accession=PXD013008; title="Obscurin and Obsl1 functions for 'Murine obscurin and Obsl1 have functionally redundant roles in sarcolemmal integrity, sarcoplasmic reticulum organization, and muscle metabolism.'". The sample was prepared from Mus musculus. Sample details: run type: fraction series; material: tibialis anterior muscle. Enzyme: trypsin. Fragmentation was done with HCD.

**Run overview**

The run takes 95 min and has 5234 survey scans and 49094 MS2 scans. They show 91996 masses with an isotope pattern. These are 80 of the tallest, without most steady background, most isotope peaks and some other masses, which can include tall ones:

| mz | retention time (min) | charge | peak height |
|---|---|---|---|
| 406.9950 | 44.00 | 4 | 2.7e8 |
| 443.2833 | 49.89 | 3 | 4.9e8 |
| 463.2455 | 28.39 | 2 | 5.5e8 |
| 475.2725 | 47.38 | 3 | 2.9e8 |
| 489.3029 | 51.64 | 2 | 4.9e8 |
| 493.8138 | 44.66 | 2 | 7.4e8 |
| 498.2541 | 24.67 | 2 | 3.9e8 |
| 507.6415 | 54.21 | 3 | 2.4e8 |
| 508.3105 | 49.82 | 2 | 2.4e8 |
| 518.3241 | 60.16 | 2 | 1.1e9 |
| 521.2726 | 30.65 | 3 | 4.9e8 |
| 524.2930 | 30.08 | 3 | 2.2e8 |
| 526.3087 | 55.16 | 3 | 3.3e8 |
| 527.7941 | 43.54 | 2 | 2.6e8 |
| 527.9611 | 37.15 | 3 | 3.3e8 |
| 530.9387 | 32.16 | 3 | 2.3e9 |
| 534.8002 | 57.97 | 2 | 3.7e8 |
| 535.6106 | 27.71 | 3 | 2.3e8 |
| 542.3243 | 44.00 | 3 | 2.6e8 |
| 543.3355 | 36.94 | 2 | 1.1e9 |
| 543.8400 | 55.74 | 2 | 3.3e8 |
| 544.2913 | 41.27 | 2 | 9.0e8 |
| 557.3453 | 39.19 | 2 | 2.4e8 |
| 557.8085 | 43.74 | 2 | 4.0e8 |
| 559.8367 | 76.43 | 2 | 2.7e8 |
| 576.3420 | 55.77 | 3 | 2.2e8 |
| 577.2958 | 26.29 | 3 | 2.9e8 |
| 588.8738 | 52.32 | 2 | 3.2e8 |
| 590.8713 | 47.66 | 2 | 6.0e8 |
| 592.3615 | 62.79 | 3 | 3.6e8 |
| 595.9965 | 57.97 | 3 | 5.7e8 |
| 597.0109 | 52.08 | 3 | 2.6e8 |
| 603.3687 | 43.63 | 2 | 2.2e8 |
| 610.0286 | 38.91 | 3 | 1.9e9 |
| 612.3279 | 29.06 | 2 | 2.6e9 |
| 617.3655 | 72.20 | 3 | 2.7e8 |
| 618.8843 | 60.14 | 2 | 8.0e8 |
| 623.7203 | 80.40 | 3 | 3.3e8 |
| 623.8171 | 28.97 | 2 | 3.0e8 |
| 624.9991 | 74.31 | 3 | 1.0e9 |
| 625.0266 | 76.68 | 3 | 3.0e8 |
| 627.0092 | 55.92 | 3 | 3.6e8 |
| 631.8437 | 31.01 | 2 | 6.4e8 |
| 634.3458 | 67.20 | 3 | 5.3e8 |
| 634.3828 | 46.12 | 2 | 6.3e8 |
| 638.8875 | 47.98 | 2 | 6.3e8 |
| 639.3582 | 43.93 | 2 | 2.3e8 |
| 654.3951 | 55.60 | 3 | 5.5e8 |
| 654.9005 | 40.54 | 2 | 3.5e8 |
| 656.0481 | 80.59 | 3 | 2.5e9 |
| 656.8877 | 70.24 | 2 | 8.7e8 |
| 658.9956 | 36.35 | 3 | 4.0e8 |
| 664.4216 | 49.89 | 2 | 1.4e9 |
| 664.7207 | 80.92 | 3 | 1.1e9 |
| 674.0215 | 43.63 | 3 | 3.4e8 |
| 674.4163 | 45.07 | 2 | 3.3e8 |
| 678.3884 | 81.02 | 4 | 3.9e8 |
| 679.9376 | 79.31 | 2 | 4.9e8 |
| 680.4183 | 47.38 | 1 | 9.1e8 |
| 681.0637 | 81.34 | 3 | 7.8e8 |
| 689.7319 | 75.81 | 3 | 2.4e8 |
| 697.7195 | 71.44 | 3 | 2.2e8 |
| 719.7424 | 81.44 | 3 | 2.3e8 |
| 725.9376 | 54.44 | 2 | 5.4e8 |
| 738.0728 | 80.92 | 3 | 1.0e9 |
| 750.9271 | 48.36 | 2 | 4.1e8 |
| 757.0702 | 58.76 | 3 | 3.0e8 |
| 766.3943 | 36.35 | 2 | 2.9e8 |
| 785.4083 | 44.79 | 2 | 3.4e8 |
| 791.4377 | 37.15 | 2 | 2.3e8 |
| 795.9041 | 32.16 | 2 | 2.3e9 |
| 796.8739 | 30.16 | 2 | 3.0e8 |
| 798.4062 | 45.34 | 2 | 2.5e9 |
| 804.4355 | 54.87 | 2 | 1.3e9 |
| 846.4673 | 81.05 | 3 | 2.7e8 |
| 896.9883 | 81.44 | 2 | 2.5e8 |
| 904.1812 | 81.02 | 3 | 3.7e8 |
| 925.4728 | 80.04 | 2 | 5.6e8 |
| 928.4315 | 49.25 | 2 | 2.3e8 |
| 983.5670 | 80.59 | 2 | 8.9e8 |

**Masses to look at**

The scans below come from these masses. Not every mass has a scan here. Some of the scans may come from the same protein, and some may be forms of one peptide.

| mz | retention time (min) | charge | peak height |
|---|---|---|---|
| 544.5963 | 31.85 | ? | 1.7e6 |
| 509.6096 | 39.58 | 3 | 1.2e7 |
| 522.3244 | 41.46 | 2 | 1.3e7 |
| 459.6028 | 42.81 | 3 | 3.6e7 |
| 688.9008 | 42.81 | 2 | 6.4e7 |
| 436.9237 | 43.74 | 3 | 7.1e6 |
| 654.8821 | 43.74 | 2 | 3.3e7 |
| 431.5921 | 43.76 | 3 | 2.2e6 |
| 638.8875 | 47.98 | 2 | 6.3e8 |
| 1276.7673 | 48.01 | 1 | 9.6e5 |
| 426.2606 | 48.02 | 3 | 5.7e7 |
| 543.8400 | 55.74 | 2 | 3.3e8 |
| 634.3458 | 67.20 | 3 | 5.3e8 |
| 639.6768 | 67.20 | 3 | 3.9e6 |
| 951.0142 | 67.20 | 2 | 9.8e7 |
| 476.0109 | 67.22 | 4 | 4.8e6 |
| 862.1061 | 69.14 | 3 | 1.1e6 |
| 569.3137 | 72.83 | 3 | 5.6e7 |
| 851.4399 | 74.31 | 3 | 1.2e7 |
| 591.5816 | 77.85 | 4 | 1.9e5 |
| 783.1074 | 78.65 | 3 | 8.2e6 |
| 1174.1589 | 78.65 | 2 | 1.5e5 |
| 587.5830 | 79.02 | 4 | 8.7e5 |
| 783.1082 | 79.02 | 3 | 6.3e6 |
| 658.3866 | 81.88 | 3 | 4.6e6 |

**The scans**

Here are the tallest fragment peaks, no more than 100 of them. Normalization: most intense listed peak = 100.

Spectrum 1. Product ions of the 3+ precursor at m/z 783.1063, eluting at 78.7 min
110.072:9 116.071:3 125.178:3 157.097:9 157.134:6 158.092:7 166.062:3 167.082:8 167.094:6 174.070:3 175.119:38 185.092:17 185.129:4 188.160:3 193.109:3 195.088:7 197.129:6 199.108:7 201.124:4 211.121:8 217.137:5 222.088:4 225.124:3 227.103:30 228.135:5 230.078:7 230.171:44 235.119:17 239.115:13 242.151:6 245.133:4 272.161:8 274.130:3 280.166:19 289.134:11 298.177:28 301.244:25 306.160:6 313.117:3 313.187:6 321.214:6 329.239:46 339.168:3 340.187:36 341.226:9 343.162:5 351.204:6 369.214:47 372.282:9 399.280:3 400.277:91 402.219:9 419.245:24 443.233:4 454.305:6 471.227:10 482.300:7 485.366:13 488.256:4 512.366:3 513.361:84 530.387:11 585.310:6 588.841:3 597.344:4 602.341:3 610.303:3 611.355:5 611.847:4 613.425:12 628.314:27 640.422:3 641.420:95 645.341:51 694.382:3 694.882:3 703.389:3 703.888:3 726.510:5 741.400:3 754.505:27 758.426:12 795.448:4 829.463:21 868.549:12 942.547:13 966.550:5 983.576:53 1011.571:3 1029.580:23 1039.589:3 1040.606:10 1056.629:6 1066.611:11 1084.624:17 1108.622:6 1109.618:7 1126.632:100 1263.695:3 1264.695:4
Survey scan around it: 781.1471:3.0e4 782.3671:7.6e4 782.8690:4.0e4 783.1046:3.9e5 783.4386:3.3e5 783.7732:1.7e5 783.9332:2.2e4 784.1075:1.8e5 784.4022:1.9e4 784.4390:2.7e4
Assigned peaks: y10 1126.632, b4 641.420, b2 400.277, b3 513.361, b7 983.576, y5 645.341, int. PSLA 369.214, b1 329.239, cleaved tag 230.171, y1 175.119, int. IPE 340.187, int. PE 227.103, int. PSL 298.177, y5-NH3 628.314, b5 754.505, a1 301.244, y3 419.245, y9 1029.580, y7 829.463, int. PSL-H2O 280.166, int. PS 185.092, b8 1084.624, int. HP 235.119, a3 485.366, int. TH 239.115, y8 942.547, b6 868.549, y6 758.426, a4 613.425, b8-H2O 1066.611, y2-NH3 289.134, int. PELM 471.227, H immonium 110.072, y3-NH3 402.219, a2 372.282, int. PS-CO 157.097, int. PS-H2O 167.082, int. TH-CO 211.121, int. SLA 272.161, y1-NH3 158.092, int. PE-CO 199.108, y10-H2O isotope 1109.618, int. PSLAI 482.300, int. ND 230.078, a8 1056.629, y10-H2O 1108.622, int. AIQ 313.187, int. AI-CO 157.134, y2 306.160, int. IQ 242.151, b7-NH3 966.550, int. LM-CO 217.137, int. LND 343.162, a5 726.510, int. LN 228.135, int. AI 185.129, int. SL 201.124, int. LM 245.133, y11 isotope 1264.695, b13^2+ 795.448, y11 1263.695, y9-H2O 1011.571, b11^2+ isotope 703.888, b11-H2O^2+ isotope 694.882, b9-H2O^2+ 602.341, b11^2+ 703.389, b11-H2O^2+ 694.382, y6-NH3 741.400
Likeliest peptide: [TMT6plex]-VAIQLNDTHPSLAIPELMR
Reliability: 99%
Not ruled out: none close
From: Glycogen phosphorylase, muscle form (Pygm, Q9WUB3)

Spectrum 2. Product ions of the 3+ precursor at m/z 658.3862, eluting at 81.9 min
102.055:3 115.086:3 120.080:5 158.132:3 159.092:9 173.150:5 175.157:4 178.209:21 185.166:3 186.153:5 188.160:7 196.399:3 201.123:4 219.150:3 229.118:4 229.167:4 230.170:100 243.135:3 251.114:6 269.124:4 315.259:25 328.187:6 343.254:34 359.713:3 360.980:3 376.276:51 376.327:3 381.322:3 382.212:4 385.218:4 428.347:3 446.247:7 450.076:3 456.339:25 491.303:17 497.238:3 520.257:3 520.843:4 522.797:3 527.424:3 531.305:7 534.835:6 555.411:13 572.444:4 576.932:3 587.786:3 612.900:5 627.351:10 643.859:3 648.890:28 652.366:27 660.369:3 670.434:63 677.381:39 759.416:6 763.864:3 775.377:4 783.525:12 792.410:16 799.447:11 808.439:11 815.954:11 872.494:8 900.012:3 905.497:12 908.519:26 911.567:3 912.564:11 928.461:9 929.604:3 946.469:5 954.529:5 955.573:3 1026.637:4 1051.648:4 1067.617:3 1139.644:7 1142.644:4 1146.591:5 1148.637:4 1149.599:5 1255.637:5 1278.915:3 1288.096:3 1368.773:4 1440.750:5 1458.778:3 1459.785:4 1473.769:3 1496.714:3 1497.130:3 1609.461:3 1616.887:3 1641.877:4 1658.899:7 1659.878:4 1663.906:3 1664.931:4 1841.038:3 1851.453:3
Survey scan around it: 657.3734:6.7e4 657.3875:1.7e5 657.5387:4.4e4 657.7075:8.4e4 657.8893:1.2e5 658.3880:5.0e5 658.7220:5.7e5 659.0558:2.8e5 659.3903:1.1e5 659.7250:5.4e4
Assigned peaks: cleaved tag 230.170, b4 670.434, y1 376.276, y3 677.381, b1 343.254, b9^2+ 648.890, y8^2+ 652.366, a1 315.259, b2 456.339, y2 491.303, y4 792.410, b3 555.411, b5 783.525, y5 905.497, b11^2+ 799.447, y11^2+ 815.954, b6 912.564, W immonium 159.092, y6^2+ 531.305, y10^2+ 759.416, b7^2+ 534.835, int. LVD 328.187, int. DL-CO 201.123, int. RLD 385.218, int. DL 229.118, b7-NH3 1051.648, y4-NH3 775.377, int. LE 243.135, E immonium 102.055, a2 428.347, y8-NH3^2+ 643.859
Likeliest peptide: [TMT6plex]-ILVDLERLDWDK[TMT6plex]
Reliability: 99%
Not ruled out: none close
From: Glycogen phosphorylase, muscle form (Pygm, Q9WUB3)

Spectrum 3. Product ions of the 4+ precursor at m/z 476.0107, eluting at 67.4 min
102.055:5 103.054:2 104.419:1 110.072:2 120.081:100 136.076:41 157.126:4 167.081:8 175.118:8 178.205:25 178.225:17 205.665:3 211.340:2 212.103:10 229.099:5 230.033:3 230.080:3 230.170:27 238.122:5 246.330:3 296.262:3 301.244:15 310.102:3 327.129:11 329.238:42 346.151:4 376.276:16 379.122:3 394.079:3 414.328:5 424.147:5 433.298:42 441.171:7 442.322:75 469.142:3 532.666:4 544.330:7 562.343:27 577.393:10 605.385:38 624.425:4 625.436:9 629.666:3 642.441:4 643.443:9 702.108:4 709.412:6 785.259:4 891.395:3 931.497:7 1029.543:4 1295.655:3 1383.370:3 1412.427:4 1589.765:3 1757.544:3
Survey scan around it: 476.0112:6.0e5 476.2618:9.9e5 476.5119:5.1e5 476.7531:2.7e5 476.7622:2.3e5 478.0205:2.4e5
Assigned peaks: F immonium 120.081, b2 442.322, y2 433.298, b1 329.238, Y immonium 136.076, b3 605.385, y3 562.343, cleaved tag 230.170, y1 376.276, a1 301.244, int. PND 327.129, a3 577.393, int. PN 212.103, b6 931.497, y3-H2O 544.330, int. PNDN 441.171, y4 709.412, E immonium 102.055, a2 414.328
Likeliest peptide: [TMT6plex]-VLYPNDNFFEGK[TMT6plex]
Reliability: 99%
Not ruled out: none close
From: Glycogen phosphorylase, muscle form (Pygm, Q9WUB3) (or a close relative)

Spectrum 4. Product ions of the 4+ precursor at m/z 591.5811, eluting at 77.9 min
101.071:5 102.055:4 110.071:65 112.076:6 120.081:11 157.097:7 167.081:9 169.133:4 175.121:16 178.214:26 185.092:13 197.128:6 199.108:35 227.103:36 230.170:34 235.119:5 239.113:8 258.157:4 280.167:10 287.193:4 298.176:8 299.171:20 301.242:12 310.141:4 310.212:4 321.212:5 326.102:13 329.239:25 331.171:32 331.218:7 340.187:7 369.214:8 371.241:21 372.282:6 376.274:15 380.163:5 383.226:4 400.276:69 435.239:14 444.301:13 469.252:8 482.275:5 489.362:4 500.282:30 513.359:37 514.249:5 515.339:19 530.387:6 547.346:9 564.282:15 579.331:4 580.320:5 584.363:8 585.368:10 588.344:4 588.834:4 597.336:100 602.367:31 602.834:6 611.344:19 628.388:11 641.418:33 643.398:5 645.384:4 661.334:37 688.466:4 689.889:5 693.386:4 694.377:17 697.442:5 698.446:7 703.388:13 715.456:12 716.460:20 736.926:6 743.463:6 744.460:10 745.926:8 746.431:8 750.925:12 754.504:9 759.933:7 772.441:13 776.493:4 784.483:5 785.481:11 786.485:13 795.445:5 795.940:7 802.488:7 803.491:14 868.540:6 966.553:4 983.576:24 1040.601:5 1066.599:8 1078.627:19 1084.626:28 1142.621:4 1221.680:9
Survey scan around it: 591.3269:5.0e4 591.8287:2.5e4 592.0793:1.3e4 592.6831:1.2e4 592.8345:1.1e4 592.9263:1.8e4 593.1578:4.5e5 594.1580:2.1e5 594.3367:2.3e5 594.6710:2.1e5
Relative to scan 1, this peptide measures about 16.00 Da heavier. Recurring here: scan 1's b4, b5, b6, b7, b8, b11^2+, b13^2+ and y1. Moved by the same mass: scan 1's y3 to 435.239, y5 to 661.334, y10 to 1142.621.
Assigned peaks: y5-CH4SO 597.336, b2 400.276, H immonium 110.071, y5 661.334, b3 513.359, cleaved tag 230.170, b4 641.418, y5^2+ 331.171, y4-CH4SO 500.282, b8 1084.626, b1 329.239, b7 983.576, y3-CH4SO 371.241, y5-CH4SO^2+ 299.171, y10-CH4SO 1078.627, b9^2+ 611.344, b11-H2O^2+ 694.377, y1 175.121, y4 564.282, y3 435.239, b11^2+ 703.388, b12-H2O^2+ 750.925, a1 301.242, int. PSL-H2O 280.167, b5 754.504, b9 1221.680, int. PSL 298.176, b8-H2O 1066.599, int. PSLA 369.214, int. IPE 340.187, b13^2+ isotope 795.940, b12^2+ 759.933, a2 372.282, b9-NH3^2+ 602.834, b6 868.540, b13^2+ 795.445, Q immonium 101.071, y2-CH4SO 258.157, b7-NH3 966.553, E immonium 102.055, y10 1142.621
Likeliest peptide: [TMT6plex]-VAIQLNDTHPSLAIPELM[Oxidation]R
Reliability: 95%
Not ruled out: none close
From: Glycogen phosphorylase, muscle form (Pygm, Q9WUB3)

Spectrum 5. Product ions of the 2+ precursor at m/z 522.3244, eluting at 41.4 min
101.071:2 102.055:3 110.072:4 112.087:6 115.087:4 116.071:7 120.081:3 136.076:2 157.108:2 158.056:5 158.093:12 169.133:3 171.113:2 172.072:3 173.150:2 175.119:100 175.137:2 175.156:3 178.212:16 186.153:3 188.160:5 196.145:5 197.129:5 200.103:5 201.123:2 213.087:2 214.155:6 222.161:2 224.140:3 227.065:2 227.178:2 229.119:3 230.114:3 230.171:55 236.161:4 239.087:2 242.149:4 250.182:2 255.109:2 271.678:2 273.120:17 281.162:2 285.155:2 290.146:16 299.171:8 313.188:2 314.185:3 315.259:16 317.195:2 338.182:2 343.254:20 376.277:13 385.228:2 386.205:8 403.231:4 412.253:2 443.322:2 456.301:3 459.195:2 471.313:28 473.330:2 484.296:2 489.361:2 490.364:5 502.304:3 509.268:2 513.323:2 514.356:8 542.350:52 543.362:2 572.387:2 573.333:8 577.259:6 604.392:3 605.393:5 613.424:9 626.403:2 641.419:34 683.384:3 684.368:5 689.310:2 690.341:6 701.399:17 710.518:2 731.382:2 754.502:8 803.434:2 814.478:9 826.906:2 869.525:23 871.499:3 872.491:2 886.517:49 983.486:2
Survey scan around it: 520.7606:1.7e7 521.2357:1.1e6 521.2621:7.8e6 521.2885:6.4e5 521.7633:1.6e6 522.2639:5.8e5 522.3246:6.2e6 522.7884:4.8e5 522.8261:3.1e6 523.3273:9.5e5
Assigned peaks: y1 175.119, cleaved tag 230.171, b3 542.350, b4 641.419, b2 471.313, b6 869.525, b1 343.254, y2-NH3 273.120, y6 701.399, y2 290.146, a1 315.259, y1-NH3 158.093, a4 613.424, y3-NH3 386.205, int. QAV 299.171, y5 573.333, b5 754.502, a3 514.356, R-NH3 immonium 112.087, int. QA 200.103, y6-NH3 684.368, y3 403.231, y6-H2O 683.384, int. LD 229.119, y4 502.304, Q immonium 101.071, int. QAVL 412.253, a2 443.322, int. AV 171.113, parent-H2O^2+ 513.323, int. LD-CO 201.123, y1-H2O 157.108
Likeliest peptide: [TMT6plex]-IQAVLDR
Reliability: 99%
Not ruled out: none close
From: Glycogen phosphorylase, muscle form (Pygm, Q9WUB3) (or a close relative)

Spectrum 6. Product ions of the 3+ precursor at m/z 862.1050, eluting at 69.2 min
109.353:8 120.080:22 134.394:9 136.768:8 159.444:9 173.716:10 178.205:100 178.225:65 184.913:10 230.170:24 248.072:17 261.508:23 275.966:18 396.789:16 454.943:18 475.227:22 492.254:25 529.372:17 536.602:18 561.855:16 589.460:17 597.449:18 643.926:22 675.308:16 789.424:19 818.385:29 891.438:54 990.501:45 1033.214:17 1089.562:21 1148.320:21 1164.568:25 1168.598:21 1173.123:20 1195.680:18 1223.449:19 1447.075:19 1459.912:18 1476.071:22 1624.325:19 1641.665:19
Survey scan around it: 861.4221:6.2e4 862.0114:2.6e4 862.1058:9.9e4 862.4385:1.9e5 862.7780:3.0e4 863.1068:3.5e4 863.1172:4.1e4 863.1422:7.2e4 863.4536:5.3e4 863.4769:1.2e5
Assigned peaks: b5 891.438, b6 990.501, y10 1164.568, y4 492.254, cleaved tag 230.170, y4-NH3 475.227, b7 1089.562, y7 789.424
Likeliest peptide: [TMT6plex]-W[Dioxidation]VDTQVVLAM[Oxidation]PYDTPVPGYR
Reliability: 35%
Not ruled out: something unlisted, 65%
From: Glycogen phosphorylase, muscle form (Pygm, Q9WUB3), if the peptide is right

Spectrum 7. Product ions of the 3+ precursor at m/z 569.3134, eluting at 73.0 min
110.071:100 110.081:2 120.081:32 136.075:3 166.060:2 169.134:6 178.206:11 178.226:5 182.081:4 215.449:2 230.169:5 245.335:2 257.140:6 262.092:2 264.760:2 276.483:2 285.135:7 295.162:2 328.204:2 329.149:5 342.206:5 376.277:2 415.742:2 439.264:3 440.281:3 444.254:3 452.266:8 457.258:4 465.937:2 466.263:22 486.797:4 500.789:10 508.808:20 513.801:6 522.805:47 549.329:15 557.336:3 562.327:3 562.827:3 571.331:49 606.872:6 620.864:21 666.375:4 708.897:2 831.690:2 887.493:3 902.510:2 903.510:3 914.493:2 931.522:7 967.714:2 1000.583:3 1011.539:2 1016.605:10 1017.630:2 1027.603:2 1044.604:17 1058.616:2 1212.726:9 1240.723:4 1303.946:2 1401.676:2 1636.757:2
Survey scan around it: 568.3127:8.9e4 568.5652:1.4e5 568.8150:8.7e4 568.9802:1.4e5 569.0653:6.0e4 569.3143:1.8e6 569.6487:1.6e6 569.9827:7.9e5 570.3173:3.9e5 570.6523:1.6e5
Assigned peaks: H immonium 110.071, b8^2+ 571.331, b7^2+ 522.805, F immonium 120.081, b6^2+ 466.263, b9^2+ 620.864, b7 1044.604, a7 1016.605, a9 1212.726, b6 931.522, int. HF 285.135, b7-H2O^2+ 513.801, int. HF-CO 257.140, y2 329.149, b4^2+ 342.206, cleaved tag 230.169, b6-H2O^2+ 457.258, y1 182.081, b9 1240.723, b4-NH3 666.375, b8-H2O^2+ isotope 562.827, Y immonium 136.075, b8-H2O^2+ 562.327, b2-NH3 440.281, b6-NH3 914.493, b5^2+ 415.742
Likeliest peptide: [TMT6plex]-ARPEFTLPVHFY
Reliability: 99%
Not ruled out: none close
From: Glycogen phosphorylase, muscle form (Pygm, Q9WUB3)

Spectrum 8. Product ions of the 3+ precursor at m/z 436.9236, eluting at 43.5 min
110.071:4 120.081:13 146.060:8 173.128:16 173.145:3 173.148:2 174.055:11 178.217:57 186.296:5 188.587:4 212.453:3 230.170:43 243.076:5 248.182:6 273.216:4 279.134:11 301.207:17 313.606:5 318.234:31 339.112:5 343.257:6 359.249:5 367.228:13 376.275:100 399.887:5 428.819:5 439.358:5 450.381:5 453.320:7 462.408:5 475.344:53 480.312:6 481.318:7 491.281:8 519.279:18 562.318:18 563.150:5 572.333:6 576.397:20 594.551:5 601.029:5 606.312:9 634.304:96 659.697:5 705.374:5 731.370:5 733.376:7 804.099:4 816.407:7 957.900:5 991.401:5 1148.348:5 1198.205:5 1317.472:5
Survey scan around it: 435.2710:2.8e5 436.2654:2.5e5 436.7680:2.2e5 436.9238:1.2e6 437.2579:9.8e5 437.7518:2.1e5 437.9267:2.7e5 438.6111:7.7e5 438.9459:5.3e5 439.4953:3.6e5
Assigned peaks: y1 376.275, b3 634.304, y2 475.344, cleaved tag 230.170, y3 576.397, b2 519.279, b1 301.207, a3 606.312, a2 491.281, b4 733.376, b5-H2O 816.407, y1-NH3 359.249, a4 705.374, a1 273.216
Likeliest peptide: [TMT6plex]-AW[Dioxidation]DVTVK[TMT6plex]
Reliability: 90%
Not ruled out: none close
From: Glycogen phosphorylase, muscle form (Pygm, Q9WUB3)

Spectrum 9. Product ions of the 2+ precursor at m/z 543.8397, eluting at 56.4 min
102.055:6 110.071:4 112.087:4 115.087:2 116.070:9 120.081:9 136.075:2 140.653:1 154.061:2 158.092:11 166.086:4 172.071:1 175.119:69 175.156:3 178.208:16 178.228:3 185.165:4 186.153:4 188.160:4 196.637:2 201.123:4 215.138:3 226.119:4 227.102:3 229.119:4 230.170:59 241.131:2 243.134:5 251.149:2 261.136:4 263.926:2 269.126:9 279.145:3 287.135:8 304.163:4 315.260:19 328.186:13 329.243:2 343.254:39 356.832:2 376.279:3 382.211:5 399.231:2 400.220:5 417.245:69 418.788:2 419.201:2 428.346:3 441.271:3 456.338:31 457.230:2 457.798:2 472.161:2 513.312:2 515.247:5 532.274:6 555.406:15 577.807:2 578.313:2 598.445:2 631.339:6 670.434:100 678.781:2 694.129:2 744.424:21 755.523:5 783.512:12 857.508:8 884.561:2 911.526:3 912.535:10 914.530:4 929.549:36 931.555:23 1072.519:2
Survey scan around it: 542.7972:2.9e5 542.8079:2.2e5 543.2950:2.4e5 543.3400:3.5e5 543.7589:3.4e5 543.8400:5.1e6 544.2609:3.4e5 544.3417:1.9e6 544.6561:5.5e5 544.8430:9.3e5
Compared with scan 2, this peptide measures about 886.47 Da lighter. Recurring here: scan 2's b1, b2, b3, b4 and b5.
Assigned peaks: b4 670.434, y1 175.119, y3 417.245, cleaved tag 230.170, b1 343.254, b2 456.338, y6 744.424, a1 315.260, b3 555.406, int. LVD 328.186, b5 783.512, y1-NH3 158.092, y2-NH3 287.135, y5 631.339, y4 532.274, E immonium 102.055, int. LE 243.134, y3-NH3 400.220, a5 755.523, y4-NH3 515.247, int. DL-CO 201.123, y2 304.163, int. DL 229.119, R-NH3 immonium 112.087, int. LE-CO 215.138, a2 428.346, int. LVDL 441.271, int. VDLE 457.230, y3-H2O 399.231
Likeliest peptide: [TMT6plex]-ILVDLER
Reliability: 99%
Not ruled out: none close
From: Glycogen phosphorylase, muscle form (Pygm, Q9WUB3)

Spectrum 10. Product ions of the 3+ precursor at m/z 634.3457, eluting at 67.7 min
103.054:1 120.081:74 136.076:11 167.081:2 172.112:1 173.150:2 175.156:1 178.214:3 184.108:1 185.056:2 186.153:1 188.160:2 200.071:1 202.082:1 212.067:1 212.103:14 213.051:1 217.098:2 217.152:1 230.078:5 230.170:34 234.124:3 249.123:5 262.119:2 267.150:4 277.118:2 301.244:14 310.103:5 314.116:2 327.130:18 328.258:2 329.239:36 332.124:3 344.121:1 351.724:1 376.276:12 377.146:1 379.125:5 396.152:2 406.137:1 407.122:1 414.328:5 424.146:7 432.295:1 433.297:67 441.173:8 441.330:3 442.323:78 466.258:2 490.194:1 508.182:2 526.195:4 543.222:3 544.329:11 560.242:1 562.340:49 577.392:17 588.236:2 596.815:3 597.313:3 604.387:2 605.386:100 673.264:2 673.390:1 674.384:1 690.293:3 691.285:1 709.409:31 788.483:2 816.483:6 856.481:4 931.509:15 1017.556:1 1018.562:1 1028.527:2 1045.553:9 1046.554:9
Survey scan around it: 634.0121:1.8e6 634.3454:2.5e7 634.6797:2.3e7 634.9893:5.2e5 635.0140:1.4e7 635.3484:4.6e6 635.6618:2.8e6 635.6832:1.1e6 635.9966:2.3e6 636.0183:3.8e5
The same neutral mass as scan 3, in a different charge state and at about the same time. Recurring here: that scan's b1, b2, b3, b6, y1, y2, y3 and y4.
Assigned peaks: b3 605.386, b2 442.323, F immonium 120.081, y2 433.297, y3 562.340, b1 329.239, cleaved tag 230.170, y4 709.409, int. PND 327.130, a3 577.392, b6 931.509, a1 301.244, int. PN 212.103, y1 376.276, y3-H2O 544.329, Y immonium 136.076, b7 isotope 1046.554, b7 1045.553, int. PNDN 441.173, b5 816.483, a2 414.328, int. FE-CO 249.123, int. ND 230.078, y5 856.481, int. NF-CO 234.124, int. FE 277.118, b7-NH3 1028.527, a5 788.483, int. NF 262.119, int. PN-CO 184.108, a7 isotope 1018.562, int. YPND 490.194, a7 1017.556, int. DNF 377.146, int. ND-CO 202.082, int. NDN 344.121, y2^2+ 217.152
Likeliest peptide: [TMT6plex]-VLYPNDNFFEGK[TMT6plex]
Reliability: 99%
Not ruled out: none close
From: Glycogen phosphorylase, muscle form (Pygm, Q9WUB3) (or a close relative)

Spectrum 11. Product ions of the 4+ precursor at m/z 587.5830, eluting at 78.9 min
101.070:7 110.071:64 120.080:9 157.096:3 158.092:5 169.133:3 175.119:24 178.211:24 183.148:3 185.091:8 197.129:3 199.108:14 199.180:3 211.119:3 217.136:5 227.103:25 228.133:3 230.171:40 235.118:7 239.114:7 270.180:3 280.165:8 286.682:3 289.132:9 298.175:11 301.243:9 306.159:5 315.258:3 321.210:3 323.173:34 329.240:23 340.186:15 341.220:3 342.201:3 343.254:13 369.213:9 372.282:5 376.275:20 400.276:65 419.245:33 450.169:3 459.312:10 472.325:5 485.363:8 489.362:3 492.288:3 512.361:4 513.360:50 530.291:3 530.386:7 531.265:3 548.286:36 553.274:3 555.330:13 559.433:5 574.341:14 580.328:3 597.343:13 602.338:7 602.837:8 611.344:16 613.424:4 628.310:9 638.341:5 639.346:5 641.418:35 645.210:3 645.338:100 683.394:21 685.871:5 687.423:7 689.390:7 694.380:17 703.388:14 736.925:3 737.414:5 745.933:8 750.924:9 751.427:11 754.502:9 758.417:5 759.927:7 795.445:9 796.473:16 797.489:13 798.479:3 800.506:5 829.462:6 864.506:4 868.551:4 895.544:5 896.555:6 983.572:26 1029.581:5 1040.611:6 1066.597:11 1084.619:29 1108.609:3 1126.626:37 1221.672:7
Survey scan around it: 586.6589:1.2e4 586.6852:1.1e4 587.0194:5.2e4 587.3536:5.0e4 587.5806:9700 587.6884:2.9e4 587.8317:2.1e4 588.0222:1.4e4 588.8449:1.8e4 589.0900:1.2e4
Same neutral mass as scan 1, in a different charge state and at about the same time. Recurring here: scan 1's y1, y2, y3, y5, y6, y7, y9 and y10.
Assigned peaks: y5 645.338, b2 400.276, H immonium 110.071, b3 513.360, cleaved tag 230.171, y10 1126.626, y4 548.286, b4 641.418, y5^2+ 323.173, y3 419.245, b8 1084.619, b7 983.572, int. PE 227.103, y1 175.119, b1 329.240, b11-H2O^2+ 694.380, b9^2+ 611.344, int. IPE 340.186, int. PE-CO 199.108, b11^2+ 703.388, int. PSL 298.175, b12-H2O^2+ 750.924, int. PSLA 369.213, b13^2+ 795.445, y5-NH3 628.310, y2-NH3 289.132, a1 301.243, b5 754.502, int. PS 185.091, a3 485.363, int. PSL-H2O 280.165, b9-H2O^2+ isotope 602.837, Q immonium 101.070, b12^2+ 759.927, b9 1221.672, b9-H2O^2+ 602.338, int. TH 239.114, int. HP 235.118, y7 829.462, a2 372.282, y9 1029.581, y1-NH3 158.092, y6 758.417, y2 306.159, b6 868.551, a4 613.424, int. TH-CO 211.119, int. PS-CO 157.096, y4-NH3 531.265, int. LN 228.133, y10-H2O 1108.609
Likeliest peptide: [TMT6plex]-VAIQLNDTHPSLAIPELMR
Reliability: 99%
Not ruled out: none close
From: Glycogen phosphorylase, muscle form (Pygm, Q9WUB3)
Looks chimeric with: [TMT6plex]-IPDQLVILDM[Oxidation]K[TMT6plex]/3 at m/z 587.02, with y1 376.275, b3 555.330, y3 638.341, b4 683.394, y4 751.427, b5 796.473, y5 864.506, b6 895.544

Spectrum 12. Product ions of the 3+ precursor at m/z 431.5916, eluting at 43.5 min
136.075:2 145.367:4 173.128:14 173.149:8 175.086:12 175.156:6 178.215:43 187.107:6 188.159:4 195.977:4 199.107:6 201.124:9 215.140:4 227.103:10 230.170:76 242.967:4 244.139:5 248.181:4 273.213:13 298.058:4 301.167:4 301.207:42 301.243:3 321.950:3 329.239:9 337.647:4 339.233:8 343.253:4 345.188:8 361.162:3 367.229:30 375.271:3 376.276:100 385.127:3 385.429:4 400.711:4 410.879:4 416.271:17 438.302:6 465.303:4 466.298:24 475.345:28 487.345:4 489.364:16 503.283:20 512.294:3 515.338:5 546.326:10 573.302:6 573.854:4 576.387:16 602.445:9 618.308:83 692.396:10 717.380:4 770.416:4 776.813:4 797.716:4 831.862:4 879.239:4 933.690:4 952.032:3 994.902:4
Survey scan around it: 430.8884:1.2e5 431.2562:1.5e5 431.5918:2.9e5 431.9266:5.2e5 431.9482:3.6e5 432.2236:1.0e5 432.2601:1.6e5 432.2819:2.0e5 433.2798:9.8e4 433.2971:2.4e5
Against scan 8, this peptide measures about 16.00 Da lighter. Recurring here: scan 8's b1, y1, y2 and y3. Moved by the same mass: that scan's b2 to 503.283, b3 to 618.308, b4 to 717.380.
Assigned peaks: y1 376.276, b3 618.308, cleaved tag 230.170, b1 301.207, y2 475.345, b2 503.283, y3 576.387, a1 273.213, b4 717.380
Likeliest peptide: [TMT6plex]-AW[Oxidation]DVTVK[TMT6plex]
Reliability: 90%
Not ruled out: none close
From: Glycogen phosphorylase, muscle form (Pygm, Q9WUB3)

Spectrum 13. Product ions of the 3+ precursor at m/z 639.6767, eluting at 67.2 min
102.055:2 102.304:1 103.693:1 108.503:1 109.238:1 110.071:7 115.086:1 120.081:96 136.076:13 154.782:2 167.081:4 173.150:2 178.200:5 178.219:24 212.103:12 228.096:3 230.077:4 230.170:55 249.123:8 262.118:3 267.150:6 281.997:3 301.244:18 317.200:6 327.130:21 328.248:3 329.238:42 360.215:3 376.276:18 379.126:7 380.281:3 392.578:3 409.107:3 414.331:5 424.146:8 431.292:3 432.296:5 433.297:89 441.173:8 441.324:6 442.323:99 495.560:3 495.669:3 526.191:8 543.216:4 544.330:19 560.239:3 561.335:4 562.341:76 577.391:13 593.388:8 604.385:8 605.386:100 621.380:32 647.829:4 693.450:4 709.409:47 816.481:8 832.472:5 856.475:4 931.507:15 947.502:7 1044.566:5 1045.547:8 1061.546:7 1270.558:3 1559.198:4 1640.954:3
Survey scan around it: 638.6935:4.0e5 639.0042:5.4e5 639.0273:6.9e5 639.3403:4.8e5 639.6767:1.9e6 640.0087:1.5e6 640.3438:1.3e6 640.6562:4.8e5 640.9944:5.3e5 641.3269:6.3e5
Against scan 10, this peptide measures about 15.99 Da heavier. The peaks in common include scan 10's b1, b2, b3, y1, y2, y3, y4 and y5. Moved by the same mass: scan 10's b5 to 832.472, b6 to 947.502, b7 to 1061.546.
Assigned peaks: b3 605.386, b2 442.323, F immonium 120.081, y2 433.297, y3 562.341, cleaved tag 230.170, y4 709.409, b1 329.238, y3-H2O 544.330, a1 301.244, y1 376.276, Y immonium 136.076, a3 577.391, b6 947.502, b7 1061.546, b5 832.472, a2 414.331, y5 856.475, int. ND 230.077, int. P[Oxidation]N 228.096, int. NF 262.118, E immonium 102.055
Likeliest peptide: [TMT6plex]-VLYP[Oxidation]NDNFFEGK[TMT6plex]
Reliability: 65%
Not ruled out: something unlisted, 35%
From: Glycogen phosphorylase, muscle form (Pygm, Q9WUB3) (or a close relative), if the peptide is right

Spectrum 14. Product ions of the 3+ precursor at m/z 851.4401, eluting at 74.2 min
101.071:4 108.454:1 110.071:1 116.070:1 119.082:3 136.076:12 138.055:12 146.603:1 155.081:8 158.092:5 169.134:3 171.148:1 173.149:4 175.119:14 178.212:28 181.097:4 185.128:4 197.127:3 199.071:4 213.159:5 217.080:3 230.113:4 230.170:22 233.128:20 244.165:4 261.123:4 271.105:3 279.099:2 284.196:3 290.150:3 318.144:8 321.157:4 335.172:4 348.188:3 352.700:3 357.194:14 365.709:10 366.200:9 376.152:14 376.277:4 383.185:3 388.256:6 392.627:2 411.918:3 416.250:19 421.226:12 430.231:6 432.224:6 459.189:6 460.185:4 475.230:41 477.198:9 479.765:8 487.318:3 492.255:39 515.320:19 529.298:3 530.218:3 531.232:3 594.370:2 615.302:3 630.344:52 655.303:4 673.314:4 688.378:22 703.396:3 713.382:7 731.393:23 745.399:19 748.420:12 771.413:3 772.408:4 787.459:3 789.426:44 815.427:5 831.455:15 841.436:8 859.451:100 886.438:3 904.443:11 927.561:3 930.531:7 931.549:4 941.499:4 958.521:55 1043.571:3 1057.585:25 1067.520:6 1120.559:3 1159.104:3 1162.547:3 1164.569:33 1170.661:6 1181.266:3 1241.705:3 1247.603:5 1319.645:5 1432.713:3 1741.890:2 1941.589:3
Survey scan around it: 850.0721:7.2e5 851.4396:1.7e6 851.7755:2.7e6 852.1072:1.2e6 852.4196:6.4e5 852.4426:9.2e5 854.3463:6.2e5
Assigned peaks: b5 859.451, b6 958.521, b3 630.344, y7 789.426, y4-NH3 475.230, y4 492.255, y10 1164.569, b7 1057.585, b4 731.393, cleaved tag 230.170, y6 688.378, int. PY-CO 233.128, b1 416.250, b2 515.320, a5 831.455, y1 175.119, int. PYD 376.152, Y immonium 136.076, y8 904.443, int. PYDT 477.198, int. PGY 318.144, int. PG 155.081, b5-H2O 841.436, b4-H2O 713.382, a6 930.531, y9 1067.520, b8 1170.661, a1 388.256, int. VL 213.159, y1-NH3 158.092, y11-CH4SO 1247.603, b6-NH3 941.499, int. LA 185.128, int. TQ 230.113, int. PY 261.123, Q immonium 101.071, int. DT-H2O 199.071, y7-NH3 772.408, int. PYDTPV 673.314, y2-NH3 321.157, y7-H2O 771.413, int. PV 197.127, int. VLA 284.196, a4 703.396, int. PV-CO 169.134, y8-H2O 886.438, b9 1241.705, a2 487.318, int. DT 217.080, int. YD 279.099
Likeliest peptide: [TMT6plex]-WVDTQVVLAM[Oxidation]PYDTPVPGYR
Reliability: 99%
Not ruled out: none close
From: Glycogen phosphorylase, muscle form (Pygm, Q9WUB3)

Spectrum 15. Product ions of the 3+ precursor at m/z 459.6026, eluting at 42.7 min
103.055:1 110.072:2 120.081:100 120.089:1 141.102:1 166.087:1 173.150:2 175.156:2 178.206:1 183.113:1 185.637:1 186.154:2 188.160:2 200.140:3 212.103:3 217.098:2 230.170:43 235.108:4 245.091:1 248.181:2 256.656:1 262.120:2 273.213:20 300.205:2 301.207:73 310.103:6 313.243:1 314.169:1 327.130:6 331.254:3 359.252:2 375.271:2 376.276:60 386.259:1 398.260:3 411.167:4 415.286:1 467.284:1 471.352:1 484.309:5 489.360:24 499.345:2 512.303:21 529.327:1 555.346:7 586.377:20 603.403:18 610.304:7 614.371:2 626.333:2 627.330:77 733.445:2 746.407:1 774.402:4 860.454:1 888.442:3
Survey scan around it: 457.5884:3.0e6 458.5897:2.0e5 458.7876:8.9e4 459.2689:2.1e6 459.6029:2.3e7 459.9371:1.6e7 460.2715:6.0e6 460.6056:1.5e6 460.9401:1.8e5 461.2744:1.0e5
Assigned peaks: F immonium 120.081, b4 627.330, b1 301.207, y1 376.276, cleaved tag 230.170, y2 489.360, b3 512.303, a1 273.213, y3-NH3 586.377, y3 603.403, b4-NH3 610.304, int. PND 327.130, a3 484.309, b5 774.402, b2 398.260, int. PN 212.103, b6 888.442, y4-NH3 733.445, int. FN 262.120, y1-NH3 359.252, a5 746.407, y2-H2O 471.352
Likeliest peptide: [TMT6plex]-APNDFNLK[TMT6plex]
Reliability: 99%
Not ruled out: none close
From: Glycogen phosphorylase, muscle form (Pygm, Q9WUB3)

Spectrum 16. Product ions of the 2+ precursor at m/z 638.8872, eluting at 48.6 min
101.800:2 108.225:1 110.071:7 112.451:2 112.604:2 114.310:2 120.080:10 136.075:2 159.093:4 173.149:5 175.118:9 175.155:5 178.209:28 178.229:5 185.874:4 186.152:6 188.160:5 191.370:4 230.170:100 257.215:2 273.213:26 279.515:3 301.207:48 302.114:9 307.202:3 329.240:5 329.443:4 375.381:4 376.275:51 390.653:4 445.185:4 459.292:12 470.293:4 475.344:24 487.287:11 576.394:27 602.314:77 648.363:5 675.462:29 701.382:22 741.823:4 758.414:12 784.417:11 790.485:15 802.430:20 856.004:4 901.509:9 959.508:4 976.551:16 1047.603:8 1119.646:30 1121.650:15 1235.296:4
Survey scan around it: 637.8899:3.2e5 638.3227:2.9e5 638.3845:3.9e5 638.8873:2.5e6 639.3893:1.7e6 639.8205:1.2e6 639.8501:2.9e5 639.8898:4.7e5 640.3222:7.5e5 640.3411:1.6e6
Compared with scan 12, this peptide measures about 15.99 Da lighter. Shared peaks include that scan's b1, y1, y2 and y3. Moved by the same mass: scan 12's b2 to 487.287, b3 to 602.314, b4 to 701.382.
Assigned peaks: cleaved tag 230.170, b3 602.314, y1 376.275, b1 301.207, y4 675.462, y3 576.394, a1 273.213, y2 475.344, b4 701.382, b5 802.430, y5 790.485, a2 459.292, b2 487.287, b5-H2O 784.417, int. WD 302.114, W immonium 159.093
Likeliest peptide: [TMT6plex]-AWDVTVK[TMT6plex]
Reliability: 99%
Not ruled out: none close
From: Glycogen phosphorylase, muscle form (Pygm, Q9WUB3)

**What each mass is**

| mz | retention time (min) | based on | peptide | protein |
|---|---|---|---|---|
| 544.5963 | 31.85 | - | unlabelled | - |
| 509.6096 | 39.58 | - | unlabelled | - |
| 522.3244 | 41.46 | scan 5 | [TMT6plex]-IQAVLDR | Pygm (or a close relative) |
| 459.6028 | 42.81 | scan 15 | [TMT6plex]-APNDFNLK[TMT6plex] | Pygm |
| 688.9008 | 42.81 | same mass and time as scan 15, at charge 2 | [TMT6plex]-APNDFNLK[TMT6plex] | Pygm |
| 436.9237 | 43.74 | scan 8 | [TMT6plex]-AW[Dioxidation]DVTVK[TMT6plex] | Pygm |
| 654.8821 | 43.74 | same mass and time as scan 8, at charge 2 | [TMT6plex]-AW[Dioxidation]DVTVK[TMT6plex] | Pygm |
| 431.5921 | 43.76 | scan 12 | [TMT6plex]-AW[Oxidation]DVTVK[TMT6plex] | Pygm |
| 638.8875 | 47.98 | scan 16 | [TMT6plex]-AWDVTVK[TMT6plex] | Pygm |
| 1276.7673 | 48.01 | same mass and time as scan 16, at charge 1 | [TMT6plex]-AWDVTVK[TMT6plex] | Pygm |
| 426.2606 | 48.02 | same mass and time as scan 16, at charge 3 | [TMT6plex]-AWDVTVK[TMT6plex] | Pygm |
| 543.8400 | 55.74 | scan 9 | [TMT6plex]-ILVDLER | Pygm |
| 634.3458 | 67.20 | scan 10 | [TMT6plex]-VLYPNDNFFEGK[TMT6plex] | Pygm (or a close relative) |
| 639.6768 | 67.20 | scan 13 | [TMT6plex]-VLYP[Oxidation]NDNFFEGK[TMT6plex] (uncertain) | Pygm (or a close relative), if the peptide is right |
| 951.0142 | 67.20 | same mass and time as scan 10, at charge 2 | [TMT6plex]-VLYPNDNFFEGK[TMT6plex] | Pygm (or a close relative) |
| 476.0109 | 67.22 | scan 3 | [TMT6plex]-VLYPNDNFFEGK[TMT6plex] | Pygm (or a close relative) |
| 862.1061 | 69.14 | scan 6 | [TMT6plex]-W[Dioxidation]VDTQVVLAM[Oxidation]PYDTPVPGYR (only a guess) | Pygm, if the peptide is right |
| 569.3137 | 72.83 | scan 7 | [TMT6plex]-ARPEFTLPVHFY | Pygm |
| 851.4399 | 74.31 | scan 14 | [TMT6plex]-WVDTQVVLAM[Oxidation]PYDTPVPGYR | Pygm |
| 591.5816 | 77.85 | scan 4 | [TMT6plex]-VAIQLNDTHPSLAIPELM[Oxidation]R | Pygm |
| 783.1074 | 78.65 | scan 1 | [TMT6plex]-VAIQLNDTHPSLAIPELMR | Pygm |
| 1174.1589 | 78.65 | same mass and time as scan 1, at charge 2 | [TMT6plex]-VAIQLNDTHPSLAIPELMR | Pygm |
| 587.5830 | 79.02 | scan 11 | [TMT6plex]-VAIQLNDTHPSLAIPELMR | Pygm |
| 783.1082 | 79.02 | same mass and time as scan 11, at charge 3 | [TMT6plex]-VAIQLNDTHPSLAIPELMR | Pygm |
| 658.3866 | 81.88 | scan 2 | [TMT6plex]-ILVDLERLDWDK[TMT6plex] | Pygm |

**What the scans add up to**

- Scans 1, 2, 3, 4, 5, 7, 8, 9, 10, 11, 12, 14, 15 and 16: 9 peptides of Glycogen phosphorylase, muscle form (Pygm, Q9WUB3). These scans cover residues 193-204, 216-235, 249-256, 264-270, 279-290 and 334-371 of its 842 residues. 2 of the peptides could also come from a close relative. Scans 6 and 13 may belong here too.